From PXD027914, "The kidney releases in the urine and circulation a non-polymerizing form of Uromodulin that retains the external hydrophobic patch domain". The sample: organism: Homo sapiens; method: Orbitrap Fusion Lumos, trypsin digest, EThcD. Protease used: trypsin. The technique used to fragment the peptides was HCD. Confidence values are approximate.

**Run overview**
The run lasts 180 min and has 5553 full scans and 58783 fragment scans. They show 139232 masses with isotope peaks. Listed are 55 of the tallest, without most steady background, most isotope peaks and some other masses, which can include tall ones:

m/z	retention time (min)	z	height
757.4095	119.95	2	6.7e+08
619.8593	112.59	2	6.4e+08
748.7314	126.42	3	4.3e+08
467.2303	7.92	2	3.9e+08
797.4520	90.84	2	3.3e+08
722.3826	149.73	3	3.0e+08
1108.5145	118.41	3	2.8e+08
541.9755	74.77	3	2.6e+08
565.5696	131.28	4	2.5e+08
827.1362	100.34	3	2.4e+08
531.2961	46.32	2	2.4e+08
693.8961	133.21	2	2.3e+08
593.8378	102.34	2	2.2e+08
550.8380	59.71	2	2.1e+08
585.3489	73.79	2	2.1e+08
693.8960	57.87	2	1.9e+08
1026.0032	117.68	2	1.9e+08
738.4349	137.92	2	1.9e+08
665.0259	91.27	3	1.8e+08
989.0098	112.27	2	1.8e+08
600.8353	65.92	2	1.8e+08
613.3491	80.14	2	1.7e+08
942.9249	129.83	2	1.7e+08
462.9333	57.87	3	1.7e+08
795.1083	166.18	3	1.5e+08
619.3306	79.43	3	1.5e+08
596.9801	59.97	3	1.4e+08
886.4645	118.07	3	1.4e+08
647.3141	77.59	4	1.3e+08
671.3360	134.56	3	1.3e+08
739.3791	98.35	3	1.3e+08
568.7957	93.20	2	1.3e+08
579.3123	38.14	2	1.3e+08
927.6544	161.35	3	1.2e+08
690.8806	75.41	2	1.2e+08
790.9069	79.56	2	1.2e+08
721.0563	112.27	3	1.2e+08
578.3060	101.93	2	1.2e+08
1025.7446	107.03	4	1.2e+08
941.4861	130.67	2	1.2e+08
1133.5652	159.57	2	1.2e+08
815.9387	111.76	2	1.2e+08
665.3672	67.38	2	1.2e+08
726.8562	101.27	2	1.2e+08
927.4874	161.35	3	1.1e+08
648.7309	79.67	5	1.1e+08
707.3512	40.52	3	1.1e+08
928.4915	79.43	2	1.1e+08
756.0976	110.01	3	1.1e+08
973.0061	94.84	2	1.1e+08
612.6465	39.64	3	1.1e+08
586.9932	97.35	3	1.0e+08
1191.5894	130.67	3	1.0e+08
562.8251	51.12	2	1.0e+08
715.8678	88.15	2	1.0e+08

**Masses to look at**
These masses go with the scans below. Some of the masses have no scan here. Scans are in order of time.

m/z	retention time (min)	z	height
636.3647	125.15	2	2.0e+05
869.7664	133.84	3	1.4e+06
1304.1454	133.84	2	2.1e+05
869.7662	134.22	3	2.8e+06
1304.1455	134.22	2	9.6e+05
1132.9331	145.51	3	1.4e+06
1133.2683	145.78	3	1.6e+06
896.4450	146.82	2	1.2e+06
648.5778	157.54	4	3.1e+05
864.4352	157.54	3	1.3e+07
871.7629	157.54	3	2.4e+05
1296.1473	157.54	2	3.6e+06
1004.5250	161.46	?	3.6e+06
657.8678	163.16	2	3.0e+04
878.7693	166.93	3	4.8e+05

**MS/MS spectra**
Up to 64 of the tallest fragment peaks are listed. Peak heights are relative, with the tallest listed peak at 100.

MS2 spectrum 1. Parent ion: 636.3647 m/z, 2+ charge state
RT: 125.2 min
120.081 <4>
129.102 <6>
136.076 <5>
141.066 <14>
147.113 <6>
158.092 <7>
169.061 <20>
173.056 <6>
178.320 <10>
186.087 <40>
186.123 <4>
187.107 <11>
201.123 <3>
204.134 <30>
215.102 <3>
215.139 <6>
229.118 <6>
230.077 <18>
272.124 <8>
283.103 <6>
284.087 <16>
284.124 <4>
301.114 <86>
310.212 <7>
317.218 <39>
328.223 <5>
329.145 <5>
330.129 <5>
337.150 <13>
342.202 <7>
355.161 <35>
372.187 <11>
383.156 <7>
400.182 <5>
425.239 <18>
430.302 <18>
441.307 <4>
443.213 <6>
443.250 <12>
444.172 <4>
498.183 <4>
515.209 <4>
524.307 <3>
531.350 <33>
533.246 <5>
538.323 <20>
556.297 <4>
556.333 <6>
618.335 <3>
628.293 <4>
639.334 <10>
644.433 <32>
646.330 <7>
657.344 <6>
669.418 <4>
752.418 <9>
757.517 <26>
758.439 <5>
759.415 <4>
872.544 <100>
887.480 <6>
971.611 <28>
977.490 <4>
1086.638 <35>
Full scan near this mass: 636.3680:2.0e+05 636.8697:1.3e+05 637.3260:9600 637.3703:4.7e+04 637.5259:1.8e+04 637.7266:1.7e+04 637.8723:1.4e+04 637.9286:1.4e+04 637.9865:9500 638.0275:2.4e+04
Annotation: y1 = 147.113; y2 = 204.134; y3 = 317.218; y4 = 430.302; y5 = 531.350; y6 = 644.433; y7 = 757.517; y8 = 872.544; y9 = 971.611; y10 = 1086.638; b2 = 186.087; b3 = 301.114; b4 = 400.182; b5 = 515.209; b6 = 628.293; y1-18 = 129.102; y2-18 = 186.123; y2-17 = 187.107; b2-17 = 169.061; b3-18 = 283.103; b3-17 = 284.087; b4-17 = 383.156; b5-17 = 498.183; a2 = 158.092; a4 = 372.187; DL-28 internal = 201.123; DV internal = 215.102; LT internal = 215.139; DL internal = 229.118; ND internal = 230.077; LLT-18 internal = 310.212; LLT internal = 328.223; NDV internal = 329.145; DVD internal = 330.129; DLL internal = 342.202; LLTI internal = 441.307; DVDL internal = 443.213; DLLT internal = 443.250; NDVD internal = 444.172
Likeliest peptide: ANDVDLLTILGK (almost certain)

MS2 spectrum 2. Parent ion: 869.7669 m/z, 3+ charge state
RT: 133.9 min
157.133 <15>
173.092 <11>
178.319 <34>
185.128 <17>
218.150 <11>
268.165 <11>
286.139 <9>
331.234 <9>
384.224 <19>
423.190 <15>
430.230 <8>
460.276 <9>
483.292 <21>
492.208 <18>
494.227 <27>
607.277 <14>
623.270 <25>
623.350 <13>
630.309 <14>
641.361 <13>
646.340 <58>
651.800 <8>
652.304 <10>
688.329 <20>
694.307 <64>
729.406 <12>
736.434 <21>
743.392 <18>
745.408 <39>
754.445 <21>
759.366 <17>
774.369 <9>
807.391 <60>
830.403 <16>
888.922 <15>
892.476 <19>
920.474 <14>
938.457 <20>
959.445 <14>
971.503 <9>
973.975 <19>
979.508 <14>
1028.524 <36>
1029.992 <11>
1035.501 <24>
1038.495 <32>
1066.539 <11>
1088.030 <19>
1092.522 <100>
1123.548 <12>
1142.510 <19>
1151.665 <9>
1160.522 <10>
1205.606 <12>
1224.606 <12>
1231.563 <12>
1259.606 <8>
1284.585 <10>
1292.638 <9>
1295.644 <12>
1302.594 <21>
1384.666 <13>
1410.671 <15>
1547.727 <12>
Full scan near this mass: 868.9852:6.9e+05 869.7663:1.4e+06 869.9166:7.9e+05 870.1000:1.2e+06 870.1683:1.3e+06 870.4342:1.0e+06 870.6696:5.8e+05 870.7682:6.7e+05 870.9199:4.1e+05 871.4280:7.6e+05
Annotation: y3 = 423.190; y4 = 494.227; y5 = 623.270; y6 = 694.307; y7 = 807.391; y8 = 920.474; y9 = 1035.501; y10 = 1092.522; y11 = 1205.606; y12 = 1292.638; b2 = 185.128; b4 = 384.224; b5 = 483.292; b7 = 641.361; b8 = 754.445; y4-64 = 430.230; y6-64 = 630.309; y7-64 = 743.392; y9-64 = 971.503; y10-64 = 1028.524; b7-18 = 623.350; b8-18 = 736.434; b15-18 = 1384.666; a2 = 157.133; IGD internal = 286.139
Likeliest peptide: AIAQVGTISANSDSSIGDIIAEAM(ox)EK (almost certain)

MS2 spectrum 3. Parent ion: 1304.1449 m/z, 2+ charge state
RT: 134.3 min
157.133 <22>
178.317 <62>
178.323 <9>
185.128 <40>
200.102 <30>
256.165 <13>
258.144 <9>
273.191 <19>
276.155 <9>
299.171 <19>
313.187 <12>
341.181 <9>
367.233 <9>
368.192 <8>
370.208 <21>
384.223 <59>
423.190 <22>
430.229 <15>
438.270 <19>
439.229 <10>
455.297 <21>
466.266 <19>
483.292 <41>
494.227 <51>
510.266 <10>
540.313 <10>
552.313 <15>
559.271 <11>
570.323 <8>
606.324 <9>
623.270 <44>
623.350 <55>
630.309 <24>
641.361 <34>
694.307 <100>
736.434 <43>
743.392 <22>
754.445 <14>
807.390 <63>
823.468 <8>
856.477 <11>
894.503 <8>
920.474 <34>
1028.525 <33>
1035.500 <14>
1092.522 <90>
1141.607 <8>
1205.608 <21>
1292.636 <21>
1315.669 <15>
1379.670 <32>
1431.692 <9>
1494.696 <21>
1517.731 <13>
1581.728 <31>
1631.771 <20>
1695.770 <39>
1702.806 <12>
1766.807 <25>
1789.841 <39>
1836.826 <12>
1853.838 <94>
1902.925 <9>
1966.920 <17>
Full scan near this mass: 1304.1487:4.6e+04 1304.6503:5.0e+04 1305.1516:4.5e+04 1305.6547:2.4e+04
Same neutral mass as scan 2, in a different charge state and at about the same time. Recurring here: that scan's y5, y6, y7, y8, y9, y10, y11 and y12.
Annotation: y2 = 276.155; y3 = 423.190; y4 = 494.227; y5 = 623.270; y6 = 694.307; y7 = 807.390; y8 = 920.474; y9 = 1035.500; y10 = 1092.522; y11 = 1205.608; y12 = 1292.636; y13 = 1379.670; y14 = 1494.696; y15 = 1581.728; y16 = 1695.770; y17 = 1766.807; y18 = 1853.838; y19 = 1966.920; b2 = 185.128; b3 = 256.165; b4 = 384.223; b5 = 483.292; b6 = 540.313; b7 = 641.361; b8 = 754.445; y2-18 = 258.144; y4-64 = 430.229; y5-64 = 559.271; y6-64 = 630.309; y7-64 = 743.392; y8-64 = 856.477; y10-64 = 1028.525; y11-64 = 1141.607; y13-64 = 1315.669; y15-64 = 1517.731; y16-64 = 1631.771; y17-64 = 1702.806; y18-64 = 1789.841; y18-17 = 1836.826; y19-64 = 1902.925; b5-17 = 466.266; b7-18 = 623.350; b8-18 = 736.434; b9-18 = 823.468; b10-18 = 894.503; a2 = 157.133; a5 = 455.297; AQ internal = 200.102; AQV internal = 299.171; IAQ internal = 313.187
Likeliest peptide: AIAQVGTISANSDSSIGDIIAEAM(ox)EK (almost certain)

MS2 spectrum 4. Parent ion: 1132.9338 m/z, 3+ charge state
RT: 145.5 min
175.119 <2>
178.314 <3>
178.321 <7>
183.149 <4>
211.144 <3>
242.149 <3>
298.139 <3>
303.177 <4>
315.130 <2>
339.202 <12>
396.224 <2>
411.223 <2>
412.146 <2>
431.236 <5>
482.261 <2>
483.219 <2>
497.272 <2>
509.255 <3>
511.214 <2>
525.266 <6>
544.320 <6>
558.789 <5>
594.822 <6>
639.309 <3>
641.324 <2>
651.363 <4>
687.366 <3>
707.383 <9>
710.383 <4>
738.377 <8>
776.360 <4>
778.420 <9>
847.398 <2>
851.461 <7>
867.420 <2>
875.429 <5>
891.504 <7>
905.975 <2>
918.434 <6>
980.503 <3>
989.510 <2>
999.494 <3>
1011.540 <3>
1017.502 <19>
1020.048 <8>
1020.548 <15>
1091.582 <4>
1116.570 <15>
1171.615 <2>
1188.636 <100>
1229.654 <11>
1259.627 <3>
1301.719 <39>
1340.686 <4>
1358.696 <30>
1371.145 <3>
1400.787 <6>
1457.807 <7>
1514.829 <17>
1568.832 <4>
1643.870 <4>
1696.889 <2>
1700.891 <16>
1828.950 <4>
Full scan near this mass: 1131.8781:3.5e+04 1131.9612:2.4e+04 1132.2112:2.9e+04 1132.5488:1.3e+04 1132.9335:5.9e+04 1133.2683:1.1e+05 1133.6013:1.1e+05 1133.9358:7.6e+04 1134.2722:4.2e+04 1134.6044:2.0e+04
Annotation: y1 = 175.119; y3 = 303.177; y4 = 431.236; y5 = 544.320; y6 = 707.383; y7 = 778.420; y8 = 891.504; y9 = 1020.548; y10 = 1091.582; y11 = 1188.636; y11^2 = 594.822; y12 = 1301.719; y12^2 = 651.363; y13 = 1400.787; y14 = 1457.807; y15 = 1514.829; y16 = 1643.870; y17 = 1700.891; y18 = 1828.950; y20^2 = 1020.048; b3 = 242.149; b7 = 687.366; b8 = 847.398; b9 = 918.434; b10 = 1017.502; b10^2 = 509.255; b11 = 1116.570; b11^2 = 558.789; b12 = 1229.654; b13 = 1358.696; b15 = 1568.832; b16 = 1696.889; y11-17 = 1171.615; y18-18^2 = 905.975; y20-17^2 = 1011.540; b10-18 = 999.494; b13-18 = 1340.686; a10 = 989.510; PI-28 internal = 183.149; PI internal = 211.144; PAE internal = 298.139; QGE internal = 315.130; PIQ internal = 339.202; PIQG internal = 396.224; LPAE internal = 411.223; PAELA internal = 482.261; PIQGE internal = 525.266
Likeliest peptide: AAVTDKTC(cam)AVVLEPIQGEGGVLPAELAYLQGAR (about even) or AAVSEKTC(cam)AVVLEPIQGEGGVLPAELAYLQGAR (about even)
More than one sequence is compatible with the scan.

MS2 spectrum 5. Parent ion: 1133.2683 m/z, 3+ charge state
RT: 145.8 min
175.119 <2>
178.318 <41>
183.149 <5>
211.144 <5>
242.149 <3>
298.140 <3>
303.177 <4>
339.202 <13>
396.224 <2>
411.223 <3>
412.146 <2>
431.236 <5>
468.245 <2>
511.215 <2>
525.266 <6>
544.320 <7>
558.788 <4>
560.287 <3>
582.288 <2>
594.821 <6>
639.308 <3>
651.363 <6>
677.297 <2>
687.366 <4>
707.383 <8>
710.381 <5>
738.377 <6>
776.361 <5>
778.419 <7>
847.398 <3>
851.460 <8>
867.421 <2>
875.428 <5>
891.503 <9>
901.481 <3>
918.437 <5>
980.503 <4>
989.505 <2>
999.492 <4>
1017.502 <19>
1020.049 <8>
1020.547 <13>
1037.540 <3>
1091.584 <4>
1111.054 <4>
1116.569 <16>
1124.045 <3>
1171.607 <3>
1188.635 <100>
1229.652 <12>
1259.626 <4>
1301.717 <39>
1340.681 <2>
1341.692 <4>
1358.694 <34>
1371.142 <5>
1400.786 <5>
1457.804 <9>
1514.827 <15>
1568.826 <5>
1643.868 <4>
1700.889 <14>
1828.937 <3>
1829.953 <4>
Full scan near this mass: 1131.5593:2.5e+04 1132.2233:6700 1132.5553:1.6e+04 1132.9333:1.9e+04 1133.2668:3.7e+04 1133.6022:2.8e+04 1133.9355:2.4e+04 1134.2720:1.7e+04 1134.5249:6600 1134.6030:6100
Annotation: y1 = 175.119; y3 = 303.177; y4 = 431.236; y5 = 544.320; y6 = 707.383; y7 = 778.419; y8 = 891.503; y9 = 1020.547; y10 = 1091.584; y11 = 1188.635; y11^2 = 594.821; y12 = 1301.717; y12^2 = 651.363; y13 = 1400.786; y14 = 1457.804; y15 = 1514.827; y16 = 1643.868; y17 = 1700.889; y18 = 1828.937; y20^2 = 1020.049; b3 = 242.149; b7 = 687.366; b8 = 847.398; b9 = 918.437; b10 = 1017.502; b11 = 1116.569; b11^2 = 558.788; b12 = 1229.652; b13 = 1358.694; b15 = 1568.826; y11-17 = 1171.607; b10-18 = 999.492; b13-18 = 1340.681; a10 = 989.505; PI-28 internal = 183.149; PI internal = 211.144; PAE internal = 298.140; PIQ internal = 339.202; PIQG internal = 396.224; LPAE internal = 411.223; EPIQ internal = 468.245; PIQGE internal = 525.266; PIQGEG internal = 582.288; b13-18+i = 1341.692; y18+i = 1829.953
Likeliest peptide: AAVTDKTC(cam)AVVLEPIQGEGGVLPAELAYLQGAR via the M+1 peak (highly likely)

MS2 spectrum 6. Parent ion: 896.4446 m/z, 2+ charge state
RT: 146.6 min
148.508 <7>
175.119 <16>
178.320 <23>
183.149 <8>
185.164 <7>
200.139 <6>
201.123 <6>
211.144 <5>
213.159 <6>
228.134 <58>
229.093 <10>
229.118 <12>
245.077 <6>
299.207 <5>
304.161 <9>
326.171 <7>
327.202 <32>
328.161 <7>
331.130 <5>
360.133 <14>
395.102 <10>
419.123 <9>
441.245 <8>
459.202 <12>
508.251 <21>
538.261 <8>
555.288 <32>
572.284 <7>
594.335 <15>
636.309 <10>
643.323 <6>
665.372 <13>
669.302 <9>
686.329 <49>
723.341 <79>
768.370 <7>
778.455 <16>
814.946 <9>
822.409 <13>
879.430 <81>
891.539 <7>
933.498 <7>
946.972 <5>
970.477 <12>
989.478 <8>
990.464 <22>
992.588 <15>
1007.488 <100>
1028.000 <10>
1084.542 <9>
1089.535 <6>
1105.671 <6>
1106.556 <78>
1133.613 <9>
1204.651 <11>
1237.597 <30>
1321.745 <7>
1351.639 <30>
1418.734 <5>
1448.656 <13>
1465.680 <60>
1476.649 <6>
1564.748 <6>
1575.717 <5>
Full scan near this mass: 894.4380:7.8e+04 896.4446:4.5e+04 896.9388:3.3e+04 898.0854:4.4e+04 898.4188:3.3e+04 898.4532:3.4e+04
Annotation: y1 = 175.119; y2 = 304.161; y4 = 508.251; y5 = 636.309; y6 = 723.341; y7 = 822.409; y8 = 879.430; y9 = 1007.488; y10 = 1106.556; y11 = 1237.597; y12 = 1351.639; y13 = 1465.680; y14 = 1564.748; b2 = 228.134; b3 = 327.202; b4 = 441.245; b5 = 555.288; b6 = 686.329; b9 = 970.477; y9-18 = 989.478; y9-17 = 990.464; y10-17 = 1089.535; y13-17 = 1448.656; b5-17 = 538.261; b6-17 = 669.302; b7-17 = 768.370; a2 = 200.139; a3 = 299.207; LV-28 internal = 185.164; LV internal = 213.159; NN internal = 229.093; VNN internal = 328.161; NNM internal = 360.133; VNNM internal = 459.202
Likeliest peptide: (carb)-ALVNNMVQGVSQGFER (more likely than not)

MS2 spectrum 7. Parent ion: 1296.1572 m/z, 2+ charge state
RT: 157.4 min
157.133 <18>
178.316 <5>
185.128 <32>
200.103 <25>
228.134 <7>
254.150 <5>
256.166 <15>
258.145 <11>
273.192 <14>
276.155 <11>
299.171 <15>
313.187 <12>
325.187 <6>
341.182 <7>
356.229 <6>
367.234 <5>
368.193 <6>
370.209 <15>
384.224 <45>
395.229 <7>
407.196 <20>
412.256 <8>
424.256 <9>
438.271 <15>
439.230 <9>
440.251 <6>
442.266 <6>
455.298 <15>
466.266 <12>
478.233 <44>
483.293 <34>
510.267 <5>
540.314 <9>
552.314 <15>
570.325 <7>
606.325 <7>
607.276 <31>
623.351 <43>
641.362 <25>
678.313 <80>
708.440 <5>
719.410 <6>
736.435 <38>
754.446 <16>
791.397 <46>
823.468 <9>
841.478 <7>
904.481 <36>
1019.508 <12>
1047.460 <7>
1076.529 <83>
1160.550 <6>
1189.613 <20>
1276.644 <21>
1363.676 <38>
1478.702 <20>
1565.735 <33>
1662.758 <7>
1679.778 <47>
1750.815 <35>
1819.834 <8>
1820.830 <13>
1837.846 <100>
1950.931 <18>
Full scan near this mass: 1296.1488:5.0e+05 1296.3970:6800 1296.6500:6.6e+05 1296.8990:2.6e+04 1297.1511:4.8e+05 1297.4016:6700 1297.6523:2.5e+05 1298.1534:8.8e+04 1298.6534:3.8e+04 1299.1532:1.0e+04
Compared with scan 3, the neutral mass is about 15.98 Da lighter. The peaks in common include scan 3's b2, b3, b4, b5, b6, b7, b8 and y2. Moved by the same mass: that scan's y7 to 791.397, y8 to 904.481, y9 to 1019.508, y10 to 1076.529, y11 to 1189.613.
Annotation: y2 = 276.155; y3 = 407.196; y4 = 478.233; y5 = 607.276; y6 = 678.313; y7 = 791.397; y8 = 904.481; y9 = 1019.508; y10 = 1076.529; y11 = 1189.613; y12 = 1276.644; y13 = 1363.676; y14 = 1478.702; y15 = 1565.735; y16 = 1679.778; y17 = 1750.815; y18 = 1837.846; y19 = 1950.931; b2 = 185.128; b3 = 256.166; b4 = 384.224; b5 = 483.293; b6 = 540.314; b7 = 641.362; b8 = 754.446; b9 = 841.478; y2-18 = 258.145; y16-17 = 1662.758; y18-18 = 1819.834; y18-17 = 1820.830; b5-17 = 466.266; b7-18 = 623.351; b8-18 = 736.435; b9-18 = 823.468; a2 = 157.133; a4 = 356.229; a5 = 455.298; AQ internal = 200.103; QV internal = 228.134; AQV internal = 299.171; IAQ internal = 313.187; IAQV internal = 412.256
Likeliest peptide: AIAQVGTISANSDSSIGDIIAEAMEK (highly likely)

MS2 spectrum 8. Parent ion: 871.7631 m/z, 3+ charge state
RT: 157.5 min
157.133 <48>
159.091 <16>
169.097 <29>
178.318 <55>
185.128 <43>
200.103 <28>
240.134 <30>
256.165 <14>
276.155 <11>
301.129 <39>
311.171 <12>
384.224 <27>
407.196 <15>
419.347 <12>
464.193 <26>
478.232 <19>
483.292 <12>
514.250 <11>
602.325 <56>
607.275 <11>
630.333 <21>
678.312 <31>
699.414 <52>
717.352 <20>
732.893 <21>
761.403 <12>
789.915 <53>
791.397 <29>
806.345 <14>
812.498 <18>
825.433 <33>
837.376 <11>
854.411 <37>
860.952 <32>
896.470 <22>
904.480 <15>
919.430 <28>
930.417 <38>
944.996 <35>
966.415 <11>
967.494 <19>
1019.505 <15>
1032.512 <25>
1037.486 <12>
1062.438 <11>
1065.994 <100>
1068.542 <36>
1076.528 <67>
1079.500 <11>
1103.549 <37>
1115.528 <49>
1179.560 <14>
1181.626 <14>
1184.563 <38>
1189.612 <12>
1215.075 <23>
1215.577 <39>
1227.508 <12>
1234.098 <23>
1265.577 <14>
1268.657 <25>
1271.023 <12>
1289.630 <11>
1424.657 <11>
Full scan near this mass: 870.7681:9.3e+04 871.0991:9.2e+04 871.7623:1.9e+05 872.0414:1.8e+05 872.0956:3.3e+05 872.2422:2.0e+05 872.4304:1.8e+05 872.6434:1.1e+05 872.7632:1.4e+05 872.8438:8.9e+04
Against scan 7, the neutral mass is about 21.97 Da heavier. Shared peaks include that scan's y4, y5, y6, y7, y8, y9, y10 and y11.
Annotation: y2 = 276.155; y3 = 407.196; y4 = 478.232; y5 = 607.275; y6 = 678.312; y7 = 791.397; y8 = 904.480; y9 = 1019.505; y10 = 1076.528; y11 = 1189.612; y18^2 = 930.417; y20^2 = 1037.486; y21^2 = 1065.994; y22^2 = 1115.528; y23^2 = 1179.560; y24^2 = 1215.075; b2 = 185.128; b3 = 256.165; b4 = 384.224; b5 = 483.292; b15 = 1424.657; a2 = 157.133; y24^2+i = 1215.577
Likeliest peptide: AIAQVGTISANSDSSIGDIIAEAMEK + a sodium ion in place of a proton (+21.982 Da) (site open) (highly likely)

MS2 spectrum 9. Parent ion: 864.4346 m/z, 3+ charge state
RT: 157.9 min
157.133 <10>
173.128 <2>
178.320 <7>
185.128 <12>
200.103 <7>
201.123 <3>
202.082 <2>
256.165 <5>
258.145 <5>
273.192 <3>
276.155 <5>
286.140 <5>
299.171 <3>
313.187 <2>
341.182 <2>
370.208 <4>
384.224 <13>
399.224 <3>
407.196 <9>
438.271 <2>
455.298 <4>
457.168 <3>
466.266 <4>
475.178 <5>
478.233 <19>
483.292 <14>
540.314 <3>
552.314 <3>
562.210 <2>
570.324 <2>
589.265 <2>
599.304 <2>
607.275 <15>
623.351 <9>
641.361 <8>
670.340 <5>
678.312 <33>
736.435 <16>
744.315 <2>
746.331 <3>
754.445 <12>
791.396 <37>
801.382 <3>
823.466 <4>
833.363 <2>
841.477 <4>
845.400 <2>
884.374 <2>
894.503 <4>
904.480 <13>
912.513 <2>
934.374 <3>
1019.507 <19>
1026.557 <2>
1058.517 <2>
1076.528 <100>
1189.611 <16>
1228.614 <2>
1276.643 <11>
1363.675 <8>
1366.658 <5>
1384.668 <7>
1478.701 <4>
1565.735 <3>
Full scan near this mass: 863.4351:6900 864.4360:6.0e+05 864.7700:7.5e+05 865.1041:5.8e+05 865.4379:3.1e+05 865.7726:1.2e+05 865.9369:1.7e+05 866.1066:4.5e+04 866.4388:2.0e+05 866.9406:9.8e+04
Same neutral mass as scan 7, in a different charge state and at about the same time. Recurring here: that scan's y8, y9, y10, y11, y12, y13, y14 and y15.
Annotation: y2 = 276.155; y3 = 407.196; y4 = 478.233; y5 = 607.275; y6 = 678.312; y7 = 791.396; y8 = 904.480; y9 = 1019.507; y10 = 1076.528; y11 = 1189.611; y12 = 1276.643; y13 = 1363.675; y14 = 1478.701; y15 = 1565.735; b2 = 185.128; b3 = 256.165; b4 = 384.224; b5 = 483.292; b6 = 540.314; b7 = 641.361; b8 = 754.445; b9 = 841.477; b10 = 912.513; b11 = 1026.557; b13 = 1228.614; y2-18 = 258.145; y5-18 = 589.265; y10-18 = 1058.517; b5-17 = 466.266; b7-18 = 623.351; b8-18 = 736.435; b9-18 = 823.466; b10-18 = 894.503; b15-18 = 1384.668; a2 = 157.133; a5 = 455.298; IS-28 internal = 173.128; AQ internal = 200.103; IS internal = 201.123; NS internal = 202.082; IGD internal = 286.140; AQV internal = 299.171; IAQ internal = 313.187; IGDI internal = 399.224
Likeliest peptide: AIAQVGTISANSDSSIGDIIAEAMEK (almost certain)

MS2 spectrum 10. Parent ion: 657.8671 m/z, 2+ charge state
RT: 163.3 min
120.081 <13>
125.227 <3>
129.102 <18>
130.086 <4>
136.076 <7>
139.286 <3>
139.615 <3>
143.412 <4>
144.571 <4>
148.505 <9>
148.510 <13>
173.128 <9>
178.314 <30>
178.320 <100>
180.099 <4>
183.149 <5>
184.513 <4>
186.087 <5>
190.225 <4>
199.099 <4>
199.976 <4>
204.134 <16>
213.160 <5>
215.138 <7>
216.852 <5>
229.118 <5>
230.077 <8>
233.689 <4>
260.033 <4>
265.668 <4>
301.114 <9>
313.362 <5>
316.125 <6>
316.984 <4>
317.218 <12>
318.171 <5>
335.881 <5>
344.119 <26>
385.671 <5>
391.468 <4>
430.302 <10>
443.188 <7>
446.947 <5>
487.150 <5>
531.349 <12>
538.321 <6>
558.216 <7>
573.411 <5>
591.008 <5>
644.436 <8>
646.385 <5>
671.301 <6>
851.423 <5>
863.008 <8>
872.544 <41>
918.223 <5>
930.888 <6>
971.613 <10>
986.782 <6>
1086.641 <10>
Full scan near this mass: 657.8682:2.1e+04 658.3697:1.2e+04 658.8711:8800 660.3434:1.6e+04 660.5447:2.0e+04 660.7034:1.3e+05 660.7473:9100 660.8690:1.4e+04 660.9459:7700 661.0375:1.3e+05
Compared with scan 1, the neutral mass is about 43.00 Da heavier. The peaks in common include scan 1's y2, y3, y4, y5, y6, y8, y9 and y10. Shifted by that mass: that scan's b3 to 344.119, b4 to 443.188, b5 to 558.216, b6 to 671.301.
Annotation: y2 = 204.134; y3 = 317.218; y4 = 430.302; y5 = 531.349; y6 = 644.436; y8 = 872.544; y9 = 971.613; y10 = 1086.641; b3 = 344.119; b4 = 443.188; b5 = 558.216; b6 = 671.301; y1-18 = 129.102; y1-17 = 130.086; a3 = 316.125
Likeliest peptide: (carb)-ANDVDLLTILGK (highly likely)

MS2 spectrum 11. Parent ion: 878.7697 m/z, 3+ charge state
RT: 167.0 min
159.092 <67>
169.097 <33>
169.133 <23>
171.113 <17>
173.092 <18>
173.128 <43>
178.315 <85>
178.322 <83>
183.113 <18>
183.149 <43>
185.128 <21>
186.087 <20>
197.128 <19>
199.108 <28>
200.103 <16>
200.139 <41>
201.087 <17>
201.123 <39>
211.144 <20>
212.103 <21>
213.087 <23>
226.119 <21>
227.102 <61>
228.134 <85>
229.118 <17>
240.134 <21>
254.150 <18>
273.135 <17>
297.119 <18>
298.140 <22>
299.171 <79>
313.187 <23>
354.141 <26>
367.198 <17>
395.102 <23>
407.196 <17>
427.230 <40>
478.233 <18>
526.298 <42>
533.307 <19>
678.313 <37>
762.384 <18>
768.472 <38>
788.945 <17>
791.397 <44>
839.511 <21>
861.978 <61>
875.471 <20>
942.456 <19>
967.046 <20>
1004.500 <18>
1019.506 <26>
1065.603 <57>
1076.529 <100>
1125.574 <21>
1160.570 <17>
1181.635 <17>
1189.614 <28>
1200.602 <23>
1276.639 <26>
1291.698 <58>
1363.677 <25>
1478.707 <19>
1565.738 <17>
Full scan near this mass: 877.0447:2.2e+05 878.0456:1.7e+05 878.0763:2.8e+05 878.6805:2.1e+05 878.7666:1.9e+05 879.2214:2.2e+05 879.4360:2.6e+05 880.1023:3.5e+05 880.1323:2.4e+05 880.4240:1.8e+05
Relative to scan 7, the neutral mass is about 42.99 Da heavier. Recurring here: scan 7's y7, y9, y10, y11, y12, y13, y14 and y15.
Annotation: y3 = 407.196; y4 = 478.233; y6 = 678.313; y7 = 791.397; y9 = 1019.506; y10 = 1076.529; y11 = 1189.614; y12 = 1276.639; y13 = 1363.677; y14 = 1478.707; y15 = 1565.738; b2 = 228.134; b3 = 299.171; b4 = 427.230; b5 = 526.298; a2 = 200.139; IAQ internal = 313.187
Likeliest peptide: (carb)-AIAQVGTISANSDSSIGDIIAEAMEK (highly likely)

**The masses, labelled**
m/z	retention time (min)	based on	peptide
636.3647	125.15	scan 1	ANDVDLLTILGK
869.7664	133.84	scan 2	AIAQVGTISANSDSSIGDIIAEAM(ox)EK
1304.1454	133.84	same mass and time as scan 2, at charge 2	AIAQVGTISANSDSSIGDIIAEAM(ox)EK
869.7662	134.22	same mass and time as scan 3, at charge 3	AIAQVGTISANSDSSIGDIIAEAM(ox)EK
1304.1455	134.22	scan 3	AIAQVGTISANSDSSIGDIIAEAM(ox)EK
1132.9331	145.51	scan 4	AAVTDKTC(cam)AVVLEPIQGEGGVLPAELAYLQGAR (uncertain)
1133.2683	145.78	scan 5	AAVTDKTC(cam)AVVLEPIQGEGGVLPAELAYLQGAR via the M+1 peak
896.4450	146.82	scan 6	(carb)-ALVNNMVQGVSQGFER (uncertain)
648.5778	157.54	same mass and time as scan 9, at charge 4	AIAQVGTISANSDSSIGDIIAEAMEK
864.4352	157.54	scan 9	AIAQVGTISANSDSSIGDIIAEAMEK
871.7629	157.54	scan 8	AIAQVGTISANSDSSIGDIIAEAMEK plus a sodium ion in place of a proton (+21.982 Da), site not determined
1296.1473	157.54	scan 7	AIAQVGTISANSDSSIGDIIAEAMEK
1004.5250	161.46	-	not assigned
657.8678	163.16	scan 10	(carb)-ANDVDLLTILGK
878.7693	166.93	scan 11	(carb)-AIAQVGTISANSDSSIGDIIAEAMEK